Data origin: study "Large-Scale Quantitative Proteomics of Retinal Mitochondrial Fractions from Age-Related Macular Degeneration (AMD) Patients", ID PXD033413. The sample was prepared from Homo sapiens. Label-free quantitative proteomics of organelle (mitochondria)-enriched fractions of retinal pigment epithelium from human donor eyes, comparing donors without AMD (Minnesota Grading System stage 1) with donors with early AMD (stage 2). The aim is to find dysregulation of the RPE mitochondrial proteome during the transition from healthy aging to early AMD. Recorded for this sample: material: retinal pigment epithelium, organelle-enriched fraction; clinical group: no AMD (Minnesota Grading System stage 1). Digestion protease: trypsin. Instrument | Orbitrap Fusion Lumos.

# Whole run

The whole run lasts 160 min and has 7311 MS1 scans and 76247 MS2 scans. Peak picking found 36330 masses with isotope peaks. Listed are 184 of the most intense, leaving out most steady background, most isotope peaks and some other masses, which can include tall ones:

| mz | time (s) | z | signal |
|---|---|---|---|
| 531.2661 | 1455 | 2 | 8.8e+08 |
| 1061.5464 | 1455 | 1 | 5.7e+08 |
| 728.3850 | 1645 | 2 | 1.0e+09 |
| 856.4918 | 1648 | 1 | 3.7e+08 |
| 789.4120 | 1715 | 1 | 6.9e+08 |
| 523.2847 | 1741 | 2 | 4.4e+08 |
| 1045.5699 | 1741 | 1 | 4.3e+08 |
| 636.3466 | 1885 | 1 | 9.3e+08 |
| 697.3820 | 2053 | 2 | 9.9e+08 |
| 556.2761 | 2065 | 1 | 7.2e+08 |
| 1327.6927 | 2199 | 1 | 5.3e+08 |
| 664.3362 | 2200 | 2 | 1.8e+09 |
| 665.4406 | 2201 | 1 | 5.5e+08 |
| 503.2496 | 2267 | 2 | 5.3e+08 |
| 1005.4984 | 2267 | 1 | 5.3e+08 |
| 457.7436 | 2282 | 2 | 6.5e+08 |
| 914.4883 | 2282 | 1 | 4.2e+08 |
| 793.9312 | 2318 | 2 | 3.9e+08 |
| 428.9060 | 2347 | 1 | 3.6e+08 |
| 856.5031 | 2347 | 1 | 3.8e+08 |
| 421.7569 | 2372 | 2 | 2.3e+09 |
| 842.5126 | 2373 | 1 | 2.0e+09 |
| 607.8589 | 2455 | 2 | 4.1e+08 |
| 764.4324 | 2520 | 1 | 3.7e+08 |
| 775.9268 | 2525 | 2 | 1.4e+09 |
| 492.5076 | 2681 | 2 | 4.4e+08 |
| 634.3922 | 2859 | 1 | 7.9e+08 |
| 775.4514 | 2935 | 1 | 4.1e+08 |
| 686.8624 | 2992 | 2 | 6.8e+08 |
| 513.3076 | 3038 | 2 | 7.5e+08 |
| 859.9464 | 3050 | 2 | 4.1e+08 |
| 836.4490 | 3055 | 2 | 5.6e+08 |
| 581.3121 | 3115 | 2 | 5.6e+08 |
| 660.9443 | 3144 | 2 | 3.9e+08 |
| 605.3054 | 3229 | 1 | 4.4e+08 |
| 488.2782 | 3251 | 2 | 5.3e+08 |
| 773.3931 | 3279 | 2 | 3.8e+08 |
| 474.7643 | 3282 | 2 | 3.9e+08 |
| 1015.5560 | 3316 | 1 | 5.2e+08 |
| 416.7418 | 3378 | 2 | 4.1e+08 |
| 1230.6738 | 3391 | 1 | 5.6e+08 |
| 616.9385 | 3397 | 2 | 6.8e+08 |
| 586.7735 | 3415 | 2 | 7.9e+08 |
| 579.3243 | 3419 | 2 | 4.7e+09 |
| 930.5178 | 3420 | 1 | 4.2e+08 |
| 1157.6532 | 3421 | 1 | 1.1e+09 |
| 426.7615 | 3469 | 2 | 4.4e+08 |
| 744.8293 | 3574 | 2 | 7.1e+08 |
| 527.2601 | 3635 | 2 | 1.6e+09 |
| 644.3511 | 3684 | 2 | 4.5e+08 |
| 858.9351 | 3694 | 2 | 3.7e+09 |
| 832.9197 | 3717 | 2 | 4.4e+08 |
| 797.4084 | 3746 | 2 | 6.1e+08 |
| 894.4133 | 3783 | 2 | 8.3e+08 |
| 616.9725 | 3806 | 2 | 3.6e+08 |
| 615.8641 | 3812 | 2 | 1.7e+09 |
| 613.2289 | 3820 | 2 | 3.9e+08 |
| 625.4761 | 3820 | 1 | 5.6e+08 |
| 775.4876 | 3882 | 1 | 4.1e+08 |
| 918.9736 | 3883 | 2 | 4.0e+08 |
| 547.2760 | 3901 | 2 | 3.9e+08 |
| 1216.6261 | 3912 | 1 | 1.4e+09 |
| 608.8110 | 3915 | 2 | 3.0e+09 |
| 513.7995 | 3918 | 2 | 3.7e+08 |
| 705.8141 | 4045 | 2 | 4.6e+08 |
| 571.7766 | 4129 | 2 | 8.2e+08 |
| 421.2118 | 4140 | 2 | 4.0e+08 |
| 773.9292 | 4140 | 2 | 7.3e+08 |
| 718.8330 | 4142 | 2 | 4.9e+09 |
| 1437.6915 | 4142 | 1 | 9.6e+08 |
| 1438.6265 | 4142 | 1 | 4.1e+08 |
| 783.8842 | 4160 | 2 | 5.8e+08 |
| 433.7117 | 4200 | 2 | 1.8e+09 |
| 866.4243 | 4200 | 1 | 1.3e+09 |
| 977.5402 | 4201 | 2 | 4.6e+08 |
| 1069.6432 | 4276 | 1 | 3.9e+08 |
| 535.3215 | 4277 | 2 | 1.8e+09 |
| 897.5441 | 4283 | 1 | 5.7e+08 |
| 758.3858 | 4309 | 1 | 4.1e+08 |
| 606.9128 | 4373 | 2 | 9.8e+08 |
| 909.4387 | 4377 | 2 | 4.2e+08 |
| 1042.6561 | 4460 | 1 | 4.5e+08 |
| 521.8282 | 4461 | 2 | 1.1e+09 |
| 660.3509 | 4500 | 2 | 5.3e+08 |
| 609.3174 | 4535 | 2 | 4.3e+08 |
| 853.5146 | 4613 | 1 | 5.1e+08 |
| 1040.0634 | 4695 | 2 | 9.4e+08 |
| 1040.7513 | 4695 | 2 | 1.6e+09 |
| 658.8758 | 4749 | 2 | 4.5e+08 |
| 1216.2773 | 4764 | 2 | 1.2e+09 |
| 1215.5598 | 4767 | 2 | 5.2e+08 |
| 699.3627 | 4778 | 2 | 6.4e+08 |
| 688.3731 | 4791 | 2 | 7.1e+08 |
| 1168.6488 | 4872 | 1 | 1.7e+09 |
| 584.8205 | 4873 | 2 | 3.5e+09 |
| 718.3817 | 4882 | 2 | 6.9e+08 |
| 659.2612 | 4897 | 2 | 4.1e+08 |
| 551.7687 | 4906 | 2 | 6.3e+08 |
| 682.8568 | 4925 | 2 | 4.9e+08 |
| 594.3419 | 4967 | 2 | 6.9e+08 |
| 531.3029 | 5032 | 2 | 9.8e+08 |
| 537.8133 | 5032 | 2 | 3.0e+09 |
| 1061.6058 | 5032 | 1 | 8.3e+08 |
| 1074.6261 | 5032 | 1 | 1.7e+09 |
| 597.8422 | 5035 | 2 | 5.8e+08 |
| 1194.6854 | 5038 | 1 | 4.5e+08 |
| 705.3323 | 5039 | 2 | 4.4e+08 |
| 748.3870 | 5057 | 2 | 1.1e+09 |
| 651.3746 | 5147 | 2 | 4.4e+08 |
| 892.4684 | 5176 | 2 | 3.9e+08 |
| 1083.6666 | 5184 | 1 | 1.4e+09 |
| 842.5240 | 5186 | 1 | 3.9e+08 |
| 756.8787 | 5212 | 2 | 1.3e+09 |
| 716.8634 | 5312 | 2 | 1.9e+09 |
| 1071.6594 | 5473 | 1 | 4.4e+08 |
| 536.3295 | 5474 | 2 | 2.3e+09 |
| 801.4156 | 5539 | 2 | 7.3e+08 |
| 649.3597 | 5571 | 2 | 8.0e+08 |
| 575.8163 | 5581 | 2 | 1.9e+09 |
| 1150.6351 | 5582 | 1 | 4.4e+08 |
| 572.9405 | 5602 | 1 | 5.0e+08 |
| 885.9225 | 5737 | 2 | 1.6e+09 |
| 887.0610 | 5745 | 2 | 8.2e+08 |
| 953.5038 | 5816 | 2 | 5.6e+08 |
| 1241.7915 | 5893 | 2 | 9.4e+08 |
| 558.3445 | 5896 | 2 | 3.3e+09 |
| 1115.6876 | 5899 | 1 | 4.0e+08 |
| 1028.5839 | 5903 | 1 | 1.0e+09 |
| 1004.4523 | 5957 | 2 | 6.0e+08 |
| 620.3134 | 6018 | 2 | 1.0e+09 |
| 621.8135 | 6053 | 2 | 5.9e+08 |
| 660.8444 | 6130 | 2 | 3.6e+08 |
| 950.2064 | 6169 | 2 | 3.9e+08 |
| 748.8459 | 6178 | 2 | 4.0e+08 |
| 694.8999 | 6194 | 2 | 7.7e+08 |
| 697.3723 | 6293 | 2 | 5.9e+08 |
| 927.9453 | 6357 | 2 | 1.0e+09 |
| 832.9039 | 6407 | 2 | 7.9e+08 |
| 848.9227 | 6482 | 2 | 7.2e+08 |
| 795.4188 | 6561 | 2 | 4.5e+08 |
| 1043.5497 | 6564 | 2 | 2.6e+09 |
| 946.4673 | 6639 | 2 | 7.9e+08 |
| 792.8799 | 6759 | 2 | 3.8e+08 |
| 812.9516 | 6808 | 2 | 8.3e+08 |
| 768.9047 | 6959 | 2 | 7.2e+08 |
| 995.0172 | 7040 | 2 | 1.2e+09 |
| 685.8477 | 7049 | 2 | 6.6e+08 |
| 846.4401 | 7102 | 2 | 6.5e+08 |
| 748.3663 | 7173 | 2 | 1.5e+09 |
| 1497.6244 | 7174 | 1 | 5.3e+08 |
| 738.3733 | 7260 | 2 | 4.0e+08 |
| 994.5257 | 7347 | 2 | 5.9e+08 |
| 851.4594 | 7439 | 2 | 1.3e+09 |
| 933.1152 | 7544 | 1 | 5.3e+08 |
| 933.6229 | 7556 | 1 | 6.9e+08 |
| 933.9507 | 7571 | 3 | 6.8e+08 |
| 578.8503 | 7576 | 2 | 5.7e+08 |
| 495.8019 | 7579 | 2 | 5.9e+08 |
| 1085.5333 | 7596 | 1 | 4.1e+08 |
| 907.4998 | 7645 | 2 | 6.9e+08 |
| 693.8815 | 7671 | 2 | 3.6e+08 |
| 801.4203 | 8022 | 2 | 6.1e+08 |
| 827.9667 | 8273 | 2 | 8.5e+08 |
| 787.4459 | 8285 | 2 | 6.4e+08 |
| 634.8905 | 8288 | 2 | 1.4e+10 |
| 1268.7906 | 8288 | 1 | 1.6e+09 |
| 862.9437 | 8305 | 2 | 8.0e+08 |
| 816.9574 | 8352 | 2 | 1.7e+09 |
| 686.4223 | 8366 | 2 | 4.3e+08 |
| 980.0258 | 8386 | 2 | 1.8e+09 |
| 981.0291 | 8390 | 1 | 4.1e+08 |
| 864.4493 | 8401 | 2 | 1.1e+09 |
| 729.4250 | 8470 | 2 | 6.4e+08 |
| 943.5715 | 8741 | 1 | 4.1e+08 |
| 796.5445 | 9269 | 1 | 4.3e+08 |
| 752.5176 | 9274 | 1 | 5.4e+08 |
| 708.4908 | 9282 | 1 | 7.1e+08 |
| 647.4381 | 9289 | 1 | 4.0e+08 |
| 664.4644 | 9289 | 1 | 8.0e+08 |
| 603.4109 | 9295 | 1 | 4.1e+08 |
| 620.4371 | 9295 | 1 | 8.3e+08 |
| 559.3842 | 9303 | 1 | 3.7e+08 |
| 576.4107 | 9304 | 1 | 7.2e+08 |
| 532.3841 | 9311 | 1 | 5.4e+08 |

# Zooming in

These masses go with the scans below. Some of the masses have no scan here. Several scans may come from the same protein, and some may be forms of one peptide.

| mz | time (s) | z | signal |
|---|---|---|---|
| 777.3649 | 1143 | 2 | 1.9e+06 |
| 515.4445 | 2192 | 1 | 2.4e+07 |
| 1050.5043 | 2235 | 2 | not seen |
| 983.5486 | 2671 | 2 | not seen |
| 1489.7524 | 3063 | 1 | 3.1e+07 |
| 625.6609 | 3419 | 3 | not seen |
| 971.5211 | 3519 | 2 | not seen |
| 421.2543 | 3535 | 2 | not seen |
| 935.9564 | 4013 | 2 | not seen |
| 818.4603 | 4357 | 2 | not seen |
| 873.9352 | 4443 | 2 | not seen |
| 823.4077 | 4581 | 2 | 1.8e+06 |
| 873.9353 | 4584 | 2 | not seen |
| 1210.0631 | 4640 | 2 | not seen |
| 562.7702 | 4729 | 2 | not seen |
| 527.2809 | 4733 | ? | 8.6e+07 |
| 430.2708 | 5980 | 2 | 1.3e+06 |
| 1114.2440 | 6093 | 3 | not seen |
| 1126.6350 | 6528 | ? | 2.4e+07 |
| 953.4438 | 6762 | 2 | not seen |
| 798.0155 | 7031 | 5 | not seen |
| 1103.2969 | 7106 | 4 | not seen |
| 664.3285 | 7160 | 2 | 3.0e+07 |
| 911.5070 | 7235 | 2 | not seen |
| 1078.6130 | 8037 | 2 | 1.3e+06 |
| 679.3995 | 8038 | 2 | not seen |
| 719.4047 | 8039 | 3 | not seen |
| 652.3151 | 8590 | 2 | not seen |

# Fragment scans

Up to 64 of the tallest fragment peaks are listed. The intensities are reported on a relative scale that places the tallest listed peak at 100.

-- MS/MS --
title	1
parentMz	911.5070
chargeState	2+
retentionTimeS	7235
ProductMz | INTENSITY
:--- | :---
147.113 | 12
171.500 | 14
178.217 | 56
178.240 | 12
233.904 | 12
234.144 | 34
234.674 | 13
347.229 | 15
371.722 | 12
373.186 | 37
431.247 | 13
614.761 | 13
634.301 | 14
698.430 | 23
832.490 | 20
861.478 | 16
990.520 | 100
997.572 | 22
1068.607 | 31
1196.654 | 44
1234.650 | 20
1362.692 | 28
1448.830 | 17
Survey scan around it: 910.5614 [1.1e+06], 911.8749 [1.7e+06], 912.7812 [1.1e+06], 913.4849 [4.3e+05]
Peak assignments: [(147.113, "y_1"), (234.144, "y_2"), (347.229, "y_3"), (373.186, "int PFQ"), (431.247, "b_7(2+)"), (698.430, "b_6"), (832.490, "y_7"), (861.478, "b_7"), (990.520, "b_8"), (1234.650, "b_10"), (1362.692, "b_11")]
Proposed peptide: RLSEVIYEPFQLLSK (prob. 0.99)

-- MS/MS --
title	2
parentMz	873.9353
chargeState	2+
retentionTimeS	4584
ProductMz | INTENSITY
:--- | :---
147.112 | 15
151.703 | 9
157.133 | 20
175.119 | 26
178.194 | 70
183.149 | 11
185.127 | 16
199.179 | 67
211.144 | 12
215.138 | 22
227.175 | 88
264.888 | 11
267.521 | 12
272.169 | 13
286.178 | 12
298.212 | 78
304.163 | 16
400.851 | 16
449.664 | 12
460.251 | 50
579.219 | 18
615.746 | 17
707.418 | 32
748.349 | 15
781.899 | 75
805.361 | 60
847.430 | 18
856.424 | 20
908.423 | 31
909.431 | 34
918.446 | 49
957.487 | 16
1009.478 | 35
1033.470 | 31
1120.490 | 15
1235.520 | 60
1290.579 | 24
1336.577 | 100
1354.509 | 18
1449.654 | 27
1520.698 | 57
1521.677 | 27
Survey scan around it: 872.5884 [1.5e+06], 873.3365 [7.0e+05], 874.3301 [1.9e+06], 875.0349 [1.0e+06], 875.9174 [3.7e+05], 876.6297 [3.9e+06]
Peak assignments: [(157.133, "int LA-CO"), (185.127, "int LA"), (199.179, "a_2"), (215.138, "int LT"), (227.175, "b_2"), (286.178, "int ALT"), (298.212, "b_3"), (460.251, "y_4"), (805.361, "y_7"), (918.446, "y_8"), (1033.470, "y_9"), (1235.520, "y_11"), (1336.577, "y_12"), (1449.654, "y_13"), (1520.698, "y_14")]
Proposed peptide: LLALTS[Formyl]SDLGC[Carbamidomethyl]QPSRT (prob. 0.85)

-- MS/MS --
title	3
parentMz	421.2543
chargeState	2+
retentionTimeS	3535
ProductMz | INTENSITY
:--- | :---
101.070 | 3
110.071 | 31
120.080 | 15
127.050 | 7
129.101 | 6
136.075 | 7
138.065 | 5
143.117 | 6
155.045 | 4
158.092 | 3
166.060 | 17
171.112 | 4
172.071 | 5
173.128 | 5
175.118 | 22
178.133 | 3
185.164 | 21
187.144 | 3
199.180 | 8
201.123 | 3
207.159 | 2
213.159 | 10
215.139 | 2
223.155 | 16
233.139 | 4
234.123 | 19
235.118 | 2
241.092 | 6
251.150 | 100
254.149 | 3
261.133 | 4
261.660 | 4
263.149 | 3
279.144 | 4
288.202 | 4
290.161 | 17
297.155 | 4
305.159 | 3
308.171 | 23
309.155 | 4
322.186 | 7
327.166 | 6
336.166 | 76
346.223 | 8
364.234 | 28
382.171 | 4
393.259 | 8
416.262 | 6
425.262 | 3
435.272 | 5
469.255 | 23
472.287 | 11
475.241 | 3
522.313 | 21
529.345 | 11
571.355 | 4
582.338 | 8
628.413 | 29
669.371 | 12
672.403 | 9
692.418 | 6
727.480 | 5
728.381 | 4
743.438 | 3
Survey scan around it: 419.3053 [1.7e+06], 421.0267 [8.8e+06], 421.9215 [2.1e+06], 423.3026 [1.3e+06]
Peak assignments: [(110.071, "imm. H"), (120.080, "imm. F"), (158.092, "y_1-NH3"), (175.118, "y_1"), (223.155, "a_2"), (233.139, "b_2-H2O"), (251.150, "b_2"), (288.202, "y_2"), (290.161, "b_3-H2O"), (308.171, "b_3"), (435.272, "y_3")]
Proposed peptide: HLGVFLR (prob. 0.90)

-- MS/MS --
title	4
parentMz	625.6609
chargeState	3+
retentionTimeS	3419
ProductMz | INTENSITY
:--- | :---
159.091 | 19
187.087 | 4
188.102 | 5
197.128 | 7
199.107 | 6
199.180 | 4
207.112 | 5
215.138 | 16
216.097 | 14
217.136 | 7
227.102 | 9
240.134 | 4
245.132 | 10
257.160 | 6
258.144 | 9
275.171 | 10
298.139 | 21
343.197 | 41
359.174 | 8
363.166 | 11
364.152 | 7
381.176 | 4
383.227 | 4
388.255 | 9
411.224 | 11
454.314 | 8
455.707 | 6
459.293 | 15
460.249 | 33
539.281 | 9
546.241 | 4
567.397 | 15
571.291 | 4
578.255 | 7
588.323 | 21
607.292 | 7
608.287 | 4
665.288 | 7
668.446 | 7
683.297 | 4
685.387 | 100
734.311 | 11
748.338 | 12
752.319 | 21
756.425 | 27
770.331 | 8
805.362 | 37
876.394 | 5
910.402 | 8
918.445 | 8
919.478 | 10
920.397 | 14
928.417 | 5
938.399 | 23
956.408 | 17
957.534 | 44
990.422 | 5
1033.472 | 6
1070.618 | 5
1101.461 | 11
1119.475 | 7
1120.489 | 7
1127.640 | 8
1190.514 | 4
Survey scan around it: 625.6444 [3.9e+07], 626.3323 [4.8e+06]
Against scan 2, the neutral mass is about 128.10 Da heavier. Shared peaks include scan 2's y_4, y_7, y_8 and y_9.
Peak assignments: [(454.314, "b_4"), (460.249, "y_4"), (567.397, "b_5"), (668.446, "b_6"), (748.338, "y_6"), (805.362, "y_7"), (918.445, "y_8"), (957.534, "b_9"), (1033.472, "y_9"), (1070.618, "b_10"), (1127.640, "b_11"), (1190.514, "y_11-NH3")]
Proposed peptide: RLLALTSSDLGC[Carbamidomethyl]QPSRT (prob. 0.99)
Probably co-isolated: ELESHSSWYAPEALQK [z=3] - y_2 275.171, y_3 388.255, y_4 459.293, b_6 683.297, y_6 685.387, y_7 756.425, b_7 770.331, b_8 956.408, b_9 1119.475

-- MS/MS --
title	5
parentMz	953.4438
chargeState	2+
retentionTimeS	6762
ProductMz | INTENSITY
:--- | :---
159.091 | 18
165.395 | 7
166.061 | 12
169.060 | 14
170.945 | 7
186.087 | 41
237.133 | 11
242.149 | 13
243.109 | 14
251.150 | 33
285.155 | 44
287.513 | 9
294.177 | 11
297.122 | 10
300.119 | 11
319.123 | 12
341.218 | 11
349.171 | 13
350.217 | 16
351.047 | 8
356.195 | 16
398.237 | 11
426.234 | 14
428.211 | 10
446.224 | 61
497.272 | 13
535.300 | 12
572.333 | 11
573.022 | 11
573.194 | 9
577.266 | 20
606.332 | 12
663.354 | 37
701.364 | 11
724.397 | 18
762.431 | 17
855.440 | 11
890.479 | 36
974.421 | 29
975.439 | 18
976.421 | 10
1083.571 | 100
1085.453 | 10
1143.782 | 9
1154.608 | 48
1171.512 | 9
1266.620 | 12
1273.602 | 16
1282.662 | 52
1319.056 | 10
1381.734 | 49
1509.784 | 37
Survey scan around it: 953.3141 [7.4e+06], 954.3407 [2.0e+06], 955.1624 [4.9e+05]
Peak assignments: none made
Proposed peptide: none found

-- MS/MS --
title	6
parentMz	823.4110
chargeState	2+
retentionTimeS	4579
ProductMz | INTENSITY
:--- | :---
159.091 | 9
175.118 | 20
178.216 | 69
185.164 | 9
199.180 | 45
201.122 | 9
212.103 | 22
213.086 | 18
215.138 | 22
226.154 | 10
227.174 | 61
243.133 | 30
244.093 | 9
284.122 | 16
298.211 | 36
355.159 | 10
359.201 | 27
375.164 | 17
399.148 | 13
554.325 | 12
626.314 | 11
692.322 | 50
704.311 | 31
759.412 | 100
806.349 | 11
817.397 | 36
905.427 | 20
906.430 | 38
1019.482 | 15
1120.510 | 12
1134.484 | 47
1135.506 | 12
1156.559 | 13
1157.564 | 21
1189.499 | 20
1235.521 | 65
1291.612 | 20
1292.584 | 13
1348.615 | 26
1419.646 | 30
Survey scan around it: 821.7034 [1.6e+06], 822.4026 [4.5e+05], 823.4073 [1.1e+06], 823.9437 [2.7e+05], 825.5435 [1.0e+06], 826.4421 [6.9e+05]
Against scan 2, the neutral mass is about 101.05 Da lighter. The peaks in common include scan 2's b_2 and b_3. Moved by the same mass: scan 2's y_4 to 359.201 (y_3 here), y_7 to 704.311 (y_6 here), y_8 to 817.397 (y_7 here), y_11 to 1134.484 (y_10 here), y_12 to 1235.521 (y_11 here).
Peak assignments: [(175.118, "y_1"), (199.180, "a_2"), (215.138, "int LT"), (227.174, "b_2"), (298.211, "b_3"), (359.201, "y_3"), (704.311, "y_6"), (817.397, "y_7"), (1134.484, "y_10"), (1235.521, "y_11"), (1348.615, "y_12"), (1419.646, "y_13")]
Proposed peptide: LLALTS[Formyl]SDLGC[Carbamidomethyl]QPSR (prob. 0.50); or LLALTSS[Formyl]DLGC[Carbamidomethyl]QPSR (prob. 0.35)

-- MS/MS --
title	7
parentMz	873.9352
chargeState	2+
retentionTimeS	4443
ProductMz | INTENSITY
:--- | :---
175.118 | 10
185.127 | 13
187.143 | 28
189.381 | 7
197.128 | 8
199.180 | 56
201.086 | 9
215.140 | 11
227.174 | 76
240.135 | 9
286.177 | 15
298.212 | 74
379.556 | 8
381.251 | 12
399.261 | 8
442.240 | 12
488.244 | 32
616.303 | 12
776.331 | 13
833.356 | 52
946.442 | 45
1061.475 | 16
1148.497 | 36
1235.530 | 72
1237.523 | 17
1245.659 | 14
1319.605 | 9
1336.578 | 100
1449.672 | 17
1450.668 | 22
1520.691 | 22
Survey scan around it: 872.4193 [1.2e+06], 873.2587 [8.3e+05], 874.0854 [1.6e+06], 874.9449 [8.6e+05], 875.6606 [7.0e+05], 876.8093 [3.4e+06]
Same precursor as scan 2, but 2 min earlier. A modification may sit on another residue here, which would move the fragments between the two sites. Recurring here: scan 2's b_2, b_3, y_11, y_12, y_13 and y_14.
Peak assignments: [(185.127, "int LA"), (187.143, "int LT-CO"), (197.128, "int LT-H2O"), (199.180, "a_2"), (215.140, "int LT"), (227.174, "b_2"), (286.177, "int ALT"), (298.212, "b_3"), (399.261, "int LALT"), (488.244, "y_4"), (616.303, "y_5"), (776.331, "y_6"), (833.356, "y_7"), (946.442, "y_8"), (1061.475, "y_9"), (1148.497, "y_10"), (1235.530, "y_11"), (1336.578, "y_12"), (1449.672, "y_13"), (1450.668, "y_13 M+1"), (1520.691, "y_14")]
Proposed peptide: LLALTSSDLGC[Carbamidomethyl]QPS[Formyl]RT (prob. 0.60); or LLALTSSDLGC[Carbamidomethyl]QPSRT[Formyl] (prob. 0.25)

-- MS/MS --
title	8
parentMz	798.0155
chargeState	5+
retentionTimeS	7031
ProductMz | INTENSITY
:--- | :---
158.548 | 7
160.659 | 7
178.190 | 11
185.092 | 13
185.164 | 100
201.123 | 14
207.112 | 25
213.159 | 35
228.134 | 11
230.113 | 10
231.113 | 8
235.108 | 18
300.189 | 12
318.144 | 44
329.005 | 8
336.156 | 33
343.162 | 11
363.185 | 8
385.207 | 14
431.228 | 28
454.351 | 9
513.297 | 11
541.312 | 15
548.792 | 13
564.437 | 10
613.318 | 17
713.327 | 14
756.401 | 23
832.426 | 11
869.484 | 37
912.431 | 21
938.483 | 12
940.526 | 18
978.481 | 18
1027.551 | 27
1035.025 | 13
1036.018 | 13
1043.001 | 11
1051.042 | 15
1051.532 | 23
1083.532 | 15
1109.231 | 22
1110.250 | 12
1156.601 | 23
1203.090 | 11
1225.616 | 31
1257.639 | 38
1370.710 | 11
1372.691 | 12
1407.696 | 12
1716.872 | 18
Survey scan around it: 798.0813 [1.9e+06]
Peak assignments: [(185.092, "int PS"), (185.164, "a_2"), (201.123, "int LS"), (207.112, "int SF-CO"), (213.159, "b_2"), (235.108, "int SF"), (300.189, "b_3"), (318.144, "int SFT-H2O"), (336.156, "int SFT"), (385.207, "int PSLS"), (541.312, "y_5"), (713.327, "int PSVYHE"), (756.401, "y_7"), (869.484, "y_8"), (938.483, "y_27(3+)"), (940.526, "y_9"), (1027.551, "y_10"), (1051.042, "y_21(2+)"), (1109.231, "y_32(3+)"), (1156.601, "y_11"), (1257.639, "y_12"), (1370.710, "y_13"), (1716.872, "y_17")]
Proposed peptide: VLSFTIPSLSKPSVYHEPSSIGSMALTESALSQHGLSK (prob. 0.90)

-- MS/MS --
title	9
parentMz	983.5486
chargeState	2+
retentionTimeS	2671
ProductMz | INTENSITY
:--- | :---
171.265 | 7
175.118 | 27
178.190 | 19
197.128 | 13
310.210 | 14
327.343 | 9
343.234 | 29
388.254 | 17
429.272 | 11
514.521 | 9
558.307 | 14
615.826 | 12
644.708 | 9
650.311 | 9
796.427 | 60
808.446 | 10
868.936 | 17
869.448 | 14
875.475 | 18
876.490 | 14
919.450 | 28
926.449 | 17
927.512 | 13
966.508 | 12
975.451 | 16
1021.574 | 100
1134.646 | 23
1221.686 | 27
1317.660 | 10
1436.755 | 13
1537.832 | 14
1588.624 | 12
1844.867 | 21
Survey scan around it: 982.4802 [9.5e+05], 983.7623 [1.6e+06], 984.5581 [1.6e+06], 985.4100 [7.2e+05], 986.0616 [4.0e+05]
Peak assignments: [(197.128, "b_2-H2O"), (310.210, "b_3-H2O"), (388.254, "y_4"), (429.272, "b_4"), (796.427, "y_8"), (876.490, "y_17(2+)"), (927.512, "b_9-H2O"), (1021.574, "y_10"), (1134.646, "y_11"), (1221.686, "y_12"), (1537.832, "y_15")]
Proposed peptide: LTLTTSQSLPKPSSHGLAK (prob. 0.90)

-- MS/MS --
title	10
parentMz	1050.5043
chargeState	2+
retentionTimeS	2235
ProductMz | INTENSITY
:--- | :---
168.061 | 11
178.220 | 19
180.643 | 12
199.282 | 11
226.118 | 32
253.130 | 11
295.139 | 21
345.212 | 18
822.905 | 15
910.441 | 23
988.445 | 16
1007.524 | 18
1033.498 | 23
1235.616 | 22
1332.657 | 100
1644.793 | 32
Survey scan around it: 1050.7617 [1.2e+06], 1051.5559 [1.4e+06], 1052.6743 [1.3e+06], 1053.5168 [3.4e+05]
Peak assignments: [(226.118, "int PQ"), (345.212, "y_3"), (822.905, "y_15(2+)"), (910.441, "y_8"), (1235.616, "y_11"), (1332.657, "y_12"), (1644.793, "y_15")]
Proposed peptide: ETPQPSQPPEVPAHEMPTK (prob. 0.90)

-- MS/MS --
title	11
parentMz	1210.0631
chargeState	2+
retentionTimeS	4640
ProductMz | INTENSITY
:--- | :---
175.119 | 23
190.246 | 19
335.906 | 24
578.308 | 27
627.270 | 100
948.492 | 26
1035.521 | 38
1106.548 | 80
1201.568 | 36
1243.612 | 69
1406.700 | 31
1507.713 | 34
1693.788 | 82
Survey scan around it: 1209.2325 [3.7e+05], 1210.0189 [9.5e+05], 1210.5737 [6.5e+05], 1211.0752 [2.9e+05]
Peak assignments: [(175.119, "y_1"), (578.308, "y_5"), (627.270, "b_7"), (948.492, "y_9"), (1035.521, "y_10"), (1106.548, "y_11"), (1201.568, "precursor-NH3(2+)"), (1243.612, "y_12"), (1406.700, "y_13"), (1507.713, "y_14"), (1693.788, "y_16")]
Proposed peptide: [Gln->pyro-Glu]-QASASQAVGETYHASGAELAGFQR (prob. 0.90)

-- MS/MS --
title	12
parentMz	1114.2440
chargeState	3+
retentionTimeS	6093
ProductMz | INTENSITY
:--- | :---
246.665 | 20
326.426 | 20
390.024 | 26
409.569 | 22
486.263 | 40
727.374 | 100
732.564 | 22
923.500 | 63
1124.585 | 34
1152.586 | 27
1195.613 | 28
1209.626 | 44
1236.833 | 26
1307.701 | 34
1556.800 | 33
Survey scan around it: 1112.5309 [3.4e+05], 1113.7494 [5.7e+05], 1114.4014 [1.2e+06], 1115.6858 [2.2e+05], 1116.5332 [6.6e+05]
Peak assignments: [(486.263, "y_5"), (727.374, "y_8"), (923.500, "y_10"), (1152.586, "b_22(2+)"), (1209.626, "y_25-H2O(2+)"), (1556.800, "b_15")]
Proposed peptide: MALLQEFASRPLGAAPQAEHQGLPVPGSPGGQK selected as M+1 (prob. 0.60)

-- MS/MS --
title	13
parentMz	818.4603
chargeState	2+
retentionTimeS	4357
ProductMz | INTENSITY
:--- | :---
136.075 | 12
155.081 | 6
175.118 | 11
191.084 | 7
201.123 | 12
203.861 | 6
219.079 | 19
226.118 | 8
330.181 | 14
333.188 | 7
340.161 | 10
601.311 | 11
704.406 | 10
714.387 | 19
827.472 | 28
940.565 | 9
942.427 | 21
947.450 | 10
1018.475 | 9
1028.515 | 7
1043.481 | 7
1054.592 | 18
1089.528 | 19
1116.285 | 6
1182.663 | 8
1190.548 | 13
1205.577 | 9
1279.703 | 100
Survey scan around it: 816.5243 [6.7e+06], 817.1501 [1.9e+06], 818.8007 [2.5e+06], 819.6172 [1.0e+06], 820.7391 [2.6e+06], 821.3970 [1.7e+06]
Peak assignments: [(175.118, "y_1"), (201.123, "a_2"), (226.118, "int PQ"), (340.161, "int PQN"), (601.311, "y_6"), (704.406, "y_13(2+)"), (714.387, "y_7"), (827.472, "y_8"), (940.565, "y_9"), (1054.592, "y_10"), (1182.663, "y_11"), (1279.703, "y_12")]
Proposed peptide: DLKPQNILLSNPAGR (prob. 0.99)

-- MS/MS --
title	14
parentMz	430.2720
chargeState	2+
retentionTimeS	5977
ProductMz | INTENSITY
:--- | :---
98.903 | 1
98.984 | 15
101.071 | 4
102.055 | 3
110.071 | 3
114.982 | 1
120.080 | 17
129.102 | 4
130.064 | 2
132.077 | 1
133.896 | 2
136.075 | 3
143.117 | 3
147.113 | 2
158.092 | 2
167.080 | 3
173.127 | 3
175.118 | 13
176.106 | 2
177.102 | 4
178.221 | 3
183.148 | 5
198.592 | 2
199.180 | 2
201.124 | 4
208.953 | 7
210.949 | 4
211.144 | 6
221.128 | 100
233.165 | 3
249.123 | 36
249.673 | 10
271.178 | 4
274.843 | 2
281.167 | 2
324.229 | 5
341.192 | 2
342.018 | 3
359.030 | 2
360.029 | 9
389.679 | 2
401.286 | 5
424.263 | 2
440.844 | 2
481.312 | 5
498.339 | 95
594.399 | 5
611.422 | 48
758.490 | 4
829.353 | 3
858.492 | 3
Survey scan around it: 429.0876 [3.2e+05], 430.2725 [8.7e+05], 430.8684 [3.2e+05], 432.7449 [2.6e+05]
Peak assignments: [(120.080, "imm. F"), (158.092, "y_1-NH3"), (175.118, "y_1"), (183.148, "int LP-CO"), (211.144, "int LP"), (221.128, "a_2"), (249.123, "b_2"), (249.673, "y_4(2+)"), (271.178, "y_2-NH3"), (324.229, "int LPL"), (401.286, "y_3"), (481.312, "y_4-NH3"), (498.339, "y_4"), (594.399, "y_5-NH3"), (611.422, "y_5"), (758.490, "y_6")]
Proposed peptide: TFLPLLR (prob. 0.99)

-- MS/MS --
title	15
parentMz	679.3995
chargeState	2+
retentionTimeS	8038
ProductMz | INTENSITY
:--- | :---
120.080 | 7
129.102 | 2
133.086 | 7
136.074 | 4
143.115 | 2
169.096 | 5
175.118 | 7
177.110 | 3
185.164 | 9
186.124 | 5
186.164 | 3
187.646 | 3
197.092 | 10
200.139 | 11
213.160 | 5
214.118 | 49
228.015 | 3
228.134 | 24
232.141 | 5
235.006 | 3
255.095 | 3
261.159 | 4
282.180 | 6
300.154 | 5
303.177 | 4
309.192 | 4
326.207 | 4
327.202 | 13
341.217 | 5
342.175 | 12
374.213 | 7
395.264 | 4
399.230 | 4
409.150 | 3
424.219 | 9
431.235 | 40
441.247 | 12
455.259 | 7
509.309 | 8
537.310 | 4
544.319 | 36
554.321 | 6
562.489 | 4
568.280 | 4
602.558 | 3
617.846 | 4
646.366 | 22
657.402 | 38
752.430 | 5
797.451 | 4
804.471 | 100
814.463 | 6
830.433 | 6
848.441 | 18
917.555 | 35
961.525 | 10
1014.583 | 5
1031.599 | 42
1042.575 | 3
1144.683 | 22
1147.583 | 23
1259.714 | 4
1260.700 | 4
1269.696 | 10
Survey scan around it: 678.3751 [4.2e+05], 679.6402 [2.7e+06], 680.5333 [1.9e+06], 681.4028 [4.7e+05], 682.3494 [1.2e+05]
Peak assignments: [(120.080, "imm. F"), (175.118, "y_1"), (186.124, "a_2"), (197.092, "b_2-NH3"), (200.139, "int NL-CO"), (214.118, "b_2"), (228.134, "int NL"), (232.141, "y_2"), (261.159, "int IF"), (303.177, "y_3"), (309.192, "b_3-H2O"), (327.202, "b_3"), (341.217, "int LNI"), (342.175, "int NLN"), (374.213, "y_4"), (424.219, "b_4-NH3"), (431.235, "y_5"), (441.247, "b_4"), (455.259, "int NLNI"), (544.319, "y_6"), (657.402, "y_7"), (797.451, "b_7-NH3"), (804.471, "y_8"), (917.555, "y_9"), (1031.599, "y_10"), (1144.683, "y_11")]
Proposed peptide: VNLNIFLLGAAGR (prob. 0.99)

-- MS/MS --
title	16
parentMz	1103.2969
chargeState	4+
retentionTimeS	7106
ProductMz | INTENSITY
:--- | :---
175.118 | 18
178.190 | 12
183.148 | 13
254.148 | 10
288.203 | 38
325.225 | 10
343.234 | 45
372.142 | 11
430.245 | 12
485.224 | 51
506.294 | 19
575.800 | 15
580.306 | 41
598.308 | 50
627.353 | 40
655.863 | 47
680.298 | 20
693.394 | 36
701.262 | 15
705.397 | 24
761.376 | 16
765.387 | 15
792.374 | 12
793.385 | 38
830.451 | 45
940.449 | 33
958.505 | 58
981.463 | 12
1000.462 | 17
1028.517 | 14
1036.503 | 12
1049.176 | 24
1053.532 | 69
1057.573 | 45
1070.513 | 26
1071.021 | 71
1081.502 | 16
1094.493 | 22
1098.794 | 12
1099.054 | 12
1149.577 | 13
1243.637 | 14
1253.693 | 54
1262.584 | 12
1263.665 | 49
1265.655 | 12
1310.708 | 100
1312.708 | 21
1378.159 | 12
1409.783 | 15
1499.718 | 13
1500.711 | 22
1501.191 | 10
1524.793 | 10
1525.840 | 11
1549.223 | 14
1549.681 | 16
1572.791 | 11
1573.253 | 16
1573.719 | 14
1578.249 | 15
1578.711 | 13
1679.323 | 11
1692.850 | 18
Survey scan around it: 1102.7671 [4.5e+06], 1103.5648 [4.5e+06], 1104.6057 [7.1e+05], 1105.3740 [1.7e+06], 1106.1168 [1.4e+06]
Peak assignments: none made
Proposed peptide: no confident match

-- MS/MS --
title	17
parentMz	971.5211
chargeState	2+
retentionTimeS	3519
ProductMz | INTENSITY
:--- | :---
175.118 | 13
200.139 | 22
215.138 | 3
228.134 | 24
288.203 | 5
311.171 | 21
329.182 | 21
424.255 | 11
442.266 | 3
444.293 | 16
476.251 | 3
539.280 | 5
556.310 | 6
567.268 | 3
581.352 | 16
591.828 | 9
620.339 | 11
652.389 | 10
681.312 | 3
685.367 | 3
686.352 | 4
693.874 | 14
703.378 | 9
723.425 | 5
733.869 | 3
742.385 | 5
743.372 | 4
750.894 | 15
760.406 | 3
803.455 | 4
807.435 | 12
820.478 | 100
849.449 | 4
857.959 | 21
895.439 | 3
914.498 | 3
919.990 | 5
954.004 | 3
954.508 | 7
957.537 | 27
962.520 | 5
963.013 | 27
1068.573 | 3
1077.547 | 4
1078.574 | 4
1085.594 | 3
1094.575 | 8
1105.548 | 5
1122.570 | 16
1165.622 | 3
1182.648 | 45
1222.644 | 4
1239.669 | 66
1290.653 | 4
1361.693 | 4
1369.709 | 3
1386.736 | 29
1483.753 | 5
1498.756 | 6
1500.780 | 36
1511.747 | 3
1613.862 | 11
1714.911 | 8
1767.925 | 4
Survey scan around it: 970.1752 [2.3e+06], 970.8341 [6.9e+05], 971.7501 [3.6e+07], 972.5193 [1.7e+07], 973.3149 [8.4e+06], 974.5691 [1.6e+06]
Peak assignments: [(175.118, "y_1"), (200.139, "a_2"), (215.138, "int IT"), (228.134, "b_2"), (288.203, "y_2"), (311.171, "b_3-H2O"), (329.182, "b_3"), (424.255, "b_4-H2O"), (442.266, "b_4"), (444.293, "y_4"), (476.251, "int TLNF"), (539.280, "b_5-NH3"), (556.310, "b_5"), (581.352, "y_5"), (591.828, "y_11(2+)"), (620.339, "y_12(2+)"), (652.389, "y_6"), (685.367, "b_6-H2O"), (686.352, "b_6-NH3"), (693.874, "y_13(2+)"), (703.378, "b_6"), (723.425, "y_7"), (742.385, "b_7-H2O"), (743.372, "b_7-NH3"), (750.894, "y_14(2+)"), (803.455, "y_8-NH3"), (807.435, "y_15(2+)"), (820.478, "y_8"), (849.449, "y_16-NH3(2+)"), (857.959, "y_16(2+)"), (914.498, "y_17(2+)"), (957.537, "y_9"), (962.520, "precursor-H2O(2+)"), (963.013, "precursor-NH3(2+)"), (1068.573, "y_10-NH3"), (1085.594, "y_10"), (1094.575, "a_10"), (1105.548, "b_10-NH3"), (1122.570, "b_10"), (1165.622, "y_11-NH3"), (1182.648, "y_11"), (1222.644, "y_12-NH3"), (1239.669, "y_12"), (1290.653, "b_12"), (1361.693, "b_13"), (1369.709, "y_13-NH3"), (1386.736, "y_13"), (1483.753, "y_14-NH3"), (1498.756, "b_14"), (1500.780, "y_14"), (1613.862, "y_15"), (1714.911, "y_16"), (1767.925, "b_17")]
Proposed peptide: NITLNFGPQHPAAHGVLR (prob. 0.99)

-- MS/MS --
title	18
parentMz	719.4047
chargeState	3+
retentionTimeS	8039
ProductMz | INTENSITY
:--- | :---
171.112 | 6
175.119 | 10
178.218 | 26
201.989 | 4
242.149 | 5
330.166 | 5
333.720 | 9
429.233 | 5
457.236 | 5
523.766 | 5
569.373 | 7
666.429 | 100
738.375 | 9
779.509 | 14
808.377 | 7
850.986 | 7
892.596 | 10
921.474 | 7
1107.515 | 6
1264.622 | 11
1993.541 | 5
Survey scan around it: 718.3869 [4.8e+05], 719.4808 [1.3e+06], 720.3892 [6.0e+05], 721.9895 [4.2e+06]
Peak assignments: [(171.112, "b_2"), (175.119, "y_1"), (242.149, "b_3"), (333.720, "y_6(2+)"), (457.236, "b_5"), (569.373, "y_5"), (666.429, "y_6"), (738.375, "b_8"), (779.509, "y_7"), (892.596, "y_8"), (1264.622, "b_14")]
Proposed peptide: VAAQSPPSPASAEALLPALPLR (prob. 0.90)

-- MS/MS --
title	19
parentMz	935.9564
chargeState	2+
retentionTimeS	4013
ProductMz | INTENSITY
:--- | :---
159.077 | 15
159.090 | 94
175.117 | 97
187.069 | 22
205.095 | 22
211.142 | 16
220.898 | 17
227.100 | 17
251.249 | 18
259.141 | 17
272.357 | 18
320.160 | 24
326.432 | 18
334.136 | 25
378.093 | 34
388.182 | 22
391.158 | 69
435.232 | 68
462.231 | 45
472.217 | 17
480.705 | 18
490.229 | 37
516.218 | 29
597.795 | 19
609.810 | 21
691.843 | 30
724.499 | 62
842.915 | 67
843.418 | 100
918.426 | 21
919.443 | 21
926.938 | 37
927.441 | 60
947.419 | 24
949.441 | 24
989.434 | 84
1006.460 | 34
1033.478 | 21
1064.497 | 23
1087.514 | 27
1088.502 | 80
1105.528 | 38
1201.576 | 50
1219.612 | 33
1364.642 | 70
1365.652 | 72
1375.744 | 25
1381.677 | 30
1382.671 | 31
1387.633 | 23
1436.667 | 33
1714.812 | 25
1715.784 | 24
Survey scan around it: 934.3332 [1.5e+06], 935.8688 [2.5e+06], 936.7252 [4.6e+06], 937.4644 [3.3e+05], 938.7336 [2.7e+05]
Peak assignments: [(159.077, "a_2"), (175.117, "y_1"), (187.069, "b_2"), (205.095, "int FG"), (320.160, "int GVY"), (334.136, "b_3"), (391.158, "b_4"), (435.232, "y_3"), (462.231, "a_5"), (472.217, "b_5-H2O"), (490.229, "b_5"), (609.810, "y_11(2+)"), (842.915, "y_15(2+)"), (843.418, "y_15(2+) M+1"), (926.938, "precursor-H2O(2+)"), (927.441, "precursor-NH3(2+)"), (989.434, "y_9-NH3"), (1006.460, "y_9"), (1087.514, "y_10-H2O"), (1088.502, "y_10-NH3"), (1105.528, "y_10"), (1201.576, "y_11-NH3"), (1364.642, "y_12-NH3"), (1365.652, "y_12-NH3 M+1"), (1381.677, "y_12"), (1382.671, "y_12 M+1"), (1436.667, "b_14")]
Proposed peptide: GEFGVYLVSDGS[Dehydrated]SRPYR (prob. 0.40); or GEFGVYLVSDGSS[Dehydrated]RPYR (prob. 0.35); or GEFGVYLVSD[Dehydrated]GSSRPYR (prob. 0.10)

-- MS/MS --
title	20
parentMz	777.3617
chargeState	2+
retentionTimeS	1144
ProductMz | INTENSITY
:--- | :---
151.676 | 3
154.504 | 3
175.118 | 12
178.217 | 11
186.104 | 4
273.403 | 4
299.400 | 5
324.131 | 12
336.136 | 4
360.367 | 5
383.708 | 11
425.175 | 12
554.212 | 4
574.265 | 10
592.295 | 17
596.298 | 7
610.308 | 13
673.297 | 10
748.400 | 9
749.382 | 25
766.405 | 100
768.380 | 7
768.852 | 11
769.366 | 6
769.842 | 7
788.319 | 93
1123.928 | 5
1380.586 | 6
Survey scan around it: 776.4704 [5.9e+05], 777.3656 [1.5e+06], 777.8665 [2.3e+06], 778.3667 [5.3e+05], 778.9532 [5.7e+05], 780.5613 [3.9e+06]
Peak assignments: [(175.118, "y_1"), (324.131, "int HAD"), (383.708, "y_6(2+)"), (425.175, "int THAD"), (592.295, "int PHNSR"), (673.297, "b_6"), (748.400, "y_6-H2O"), (749.382, "y_6-NH3"), (766.405, "y_6"), (768.852, "precursor-NH3(2+)"), (788.319, "b_7")]
Proposed peptide: FSETHADPHNSRR (prob. 0.90)

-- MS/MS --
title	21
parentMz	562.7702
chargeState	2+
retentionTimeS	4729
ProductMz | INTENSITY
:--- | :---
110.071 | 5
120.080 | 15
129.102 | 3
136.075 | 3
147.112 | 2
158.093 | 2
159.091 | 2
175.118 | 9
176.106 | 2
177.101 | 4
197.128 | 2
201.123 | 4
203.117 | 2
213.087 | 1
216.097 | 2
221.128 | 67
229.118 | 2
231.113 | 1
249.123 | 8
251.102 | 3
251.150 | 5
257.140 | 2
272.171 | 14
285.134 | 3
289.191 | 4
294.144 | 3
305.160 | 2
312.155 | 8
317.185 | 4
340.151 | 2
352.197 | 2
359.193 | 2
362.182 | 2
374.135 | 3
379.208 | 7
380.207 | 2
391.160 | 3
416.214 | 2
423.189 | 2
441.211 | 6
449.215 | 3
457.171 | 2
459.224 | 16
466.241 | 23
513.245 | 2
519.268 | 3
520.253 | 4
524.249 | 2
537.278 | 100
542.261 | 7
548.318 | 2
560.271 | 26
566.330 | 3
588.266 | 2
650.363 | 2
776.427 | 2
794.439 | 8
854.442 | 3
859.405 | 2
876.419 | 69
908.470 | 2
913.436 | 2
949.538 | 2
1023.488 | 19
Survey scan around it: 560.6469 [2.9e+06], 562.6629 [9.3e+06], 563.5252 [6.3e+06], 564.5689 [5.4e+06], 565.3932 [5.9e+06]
Peak assignments: [(120.080, "imm. F"), (158.093, "y_1-NH3"), (175.118, "y_1"), (216.097, "int ASG"), (221.128, "a_2"), (231.113, "b_2-H2O"), (249.123, "b_2"), (305.160, "y_2-NH3"), (340.151, "int D[Dehydrated]EI"), (362.182, "y_3-NH3"), (374.135, "int FD[Dehydrated]E"), (379.208, "y_3"), (449.215, "y_4-NH3"), (457.171, "b_4-H2O"), (466.241, "y_4"), (519.268, "y_5-H2O"), (520.253, "y_5-NH3"), (537.278, "y_5"), (560.271, "a_5"), (588.266, "b_5"), (650.363, "y_6"), (876.419, "y_8"), (1023.488, "y_9")]
Proposed peptide: TFD[Dehydrated]EIASGFR (prob. 0.80); or TFDE[Dehydrated]IASGFR (prob. 0.10)

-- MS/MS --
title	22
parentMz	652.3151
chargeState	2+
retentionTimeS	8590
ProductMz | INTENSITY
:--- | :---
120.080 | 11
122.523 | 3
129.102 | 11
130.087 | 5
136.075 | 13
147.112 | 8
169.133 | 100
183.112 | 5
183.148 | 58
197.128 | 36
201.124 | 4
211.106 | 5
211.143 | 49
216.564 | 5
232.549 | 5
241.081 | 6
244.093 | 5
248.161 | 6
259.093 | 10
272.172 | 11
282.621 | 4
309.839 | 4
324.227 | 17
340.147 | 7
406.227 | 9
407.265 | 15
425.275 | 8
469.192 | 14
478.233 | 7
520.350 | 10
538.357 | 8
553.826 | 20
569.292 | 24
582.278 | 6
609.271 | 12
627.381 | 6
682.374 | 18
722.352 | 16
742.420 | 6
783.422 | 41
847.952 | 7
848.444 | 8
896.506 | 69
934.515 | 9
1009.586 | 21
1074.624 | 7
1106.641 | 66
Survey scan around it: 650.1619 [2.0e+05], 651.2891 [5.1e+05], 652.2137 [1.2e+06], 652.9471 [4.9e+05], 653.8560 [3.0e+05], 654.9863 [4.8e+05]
Peak assignments: [(129.102, "y_1-H2O"), (130.087, "y_1-NH3"), (147.112, "y_1"), (183.112, "a_2"), (211.106, "b_2"), (340.147, "b_3"), (469.192, "b_4"), (478.233, "y_4"), (582.278, "b_5"), (609.271, "y_5"), (722.352, "y_6")]
Proposed peptide: [Gln->pyro-Glu]-QVEELLMAMEK (prob. 0.90)

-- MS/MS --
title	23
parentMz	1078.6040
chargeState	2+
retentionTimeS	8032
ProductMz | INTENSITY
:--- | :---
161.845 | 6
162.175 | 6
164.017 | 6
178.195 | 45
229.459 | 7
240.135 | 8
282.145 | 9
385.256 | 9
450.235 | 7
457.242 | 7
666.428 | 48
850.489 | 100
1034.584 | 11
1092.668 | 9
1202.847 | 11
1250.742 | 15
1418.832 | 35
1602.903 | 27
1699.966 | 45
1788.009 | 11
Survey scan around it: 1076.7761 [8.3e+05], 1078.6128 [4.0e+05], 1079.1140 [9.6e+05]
Peak assignments: [(282.145, "int SPP"), (385.256, "y_3"), (450.235, "int PPSPA"), (457.242, "b_5"), (666.428, "y_6"), (850.489, "y_17(2+)"), (1092.668, "y_10"), (1250.742, "y_12"), (1418.832, "y_14"), (1602.903, "y_16"), (1699.966, "y_17")]
Proposed peptide: VAAQSPPSPASAEALLPALPLR (prob. 0.90)

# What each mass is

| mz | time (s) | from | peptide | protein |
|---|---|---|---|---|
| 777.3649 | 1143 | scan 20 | FSETHADPHNSRR | SCD |
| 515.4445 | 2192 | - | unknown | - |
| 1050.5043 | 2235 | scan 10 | ETPQPSQPPEVPAHEMPTK | CEP170B |
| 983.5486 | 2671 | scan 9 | LTLTTSQSLPKPSSHGLAK | HYCC1 |
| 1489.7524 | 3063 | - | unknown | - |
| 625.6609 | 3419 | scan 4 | RLLALTSSDLGC[Carbamidomethyl]QPSRT | TMEM192 |
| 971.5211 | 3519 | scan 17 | NITLNFGPQHPAAHGVLR | NDUFS2 |
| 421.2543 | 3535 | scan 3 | HLGVFLR | ARHGEF11 |
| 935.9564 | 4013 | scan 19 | GEFGVYLVSDGS[Dehydrated]SRPYR (site uncertain) | NDUFS2 |
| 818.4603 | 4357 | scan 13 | DLKPQNILLSNPAGR | ULK1 |
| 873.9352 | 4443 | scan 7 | LLALTSSDLGC[Carbamidomethyl]QPS[Formyl]RT (site uncertain) | TMEM192 |
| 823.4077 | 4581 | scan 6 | LLALTS[Formyl]SDLGC[Carbamidomethyl]QPSR (site uncertain) | TMEM192 |
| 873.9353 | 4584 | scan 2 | LLALTS[Formyl]SDLGC[Carbamidomethyl]QPSRT | TMEM192 |
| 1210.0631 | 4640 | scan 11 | [Gln->pyro-Glu]-QASASQAVGETYHASGAELAGFQR | SREBF2 |
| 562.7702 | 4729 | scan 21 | TFD[Dehydrated]EIASGFR (site uncertain) | SLC2A1 |
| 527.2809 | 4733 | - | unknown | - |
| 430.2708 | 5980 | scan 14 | TFLPLLR | HSD17B2 |
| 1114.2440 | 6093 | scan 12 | MALLQEFASRPLGAAPQAEHQGLPVPGSPGGQK selected as M+1 (uncertain) | CEP170B, if the peptide is right |
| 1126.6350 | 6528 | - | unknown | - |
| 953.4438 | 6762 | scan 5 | unknown | - |
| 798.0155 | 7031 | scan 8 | VLSFTIPSLSKPSVYHEPSSIGSMALTESALSQHGLSK | HYCC1 |
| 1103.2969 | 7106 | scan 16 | unknown | - |
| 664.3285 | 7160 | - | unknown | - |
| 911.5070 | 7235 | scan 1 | RLSEVIYEPFQLLSK | TEX2 |
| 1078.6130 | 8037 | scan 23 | VAAQSPPSPASAEALLPALPLR | CEP170B |
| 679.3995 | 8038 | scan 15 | VNLNIFLLGAAGR | PROM1 |
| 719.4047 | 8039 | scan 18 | VAAQSPPSPASAEALLPALPLR | CEP170B |
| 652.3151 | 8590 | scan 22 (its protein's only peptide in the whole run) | [Gln->pyro-Glu]-QVEELLMAMEK | ERC1 (rests on one peptide) |

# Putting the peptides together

- Scans 2, 4, 6 and 7: 3 peptides of Transmembrane protein 192 (TMEM192, Q8IY95). These scans cover residues 255-271 of its 271 residues.
- Scans 8 and 9: 2 peptides of Hyccin (HYCC1, Q9BYI3). These scans cover residues 122-159 and 426-444 of its 521 residues.
- Scans 10, 18 and 23: 2 peptides of Centrosomal protein of 170 kDa protein B (CEP170B, Q9Y4F5). These scans cover residues 232-250 and 1541-1562 of its 1589 residues. Scan 12 may belong here too.
- Scans 17 and 19: 2 peptides of NADH dehydrogenase [ubiquinone] iron-sulfur protein 2, mitochondrial (NDUFS2, O75306). These scans cover residues 79-96 and 405-421 of its 463 residues.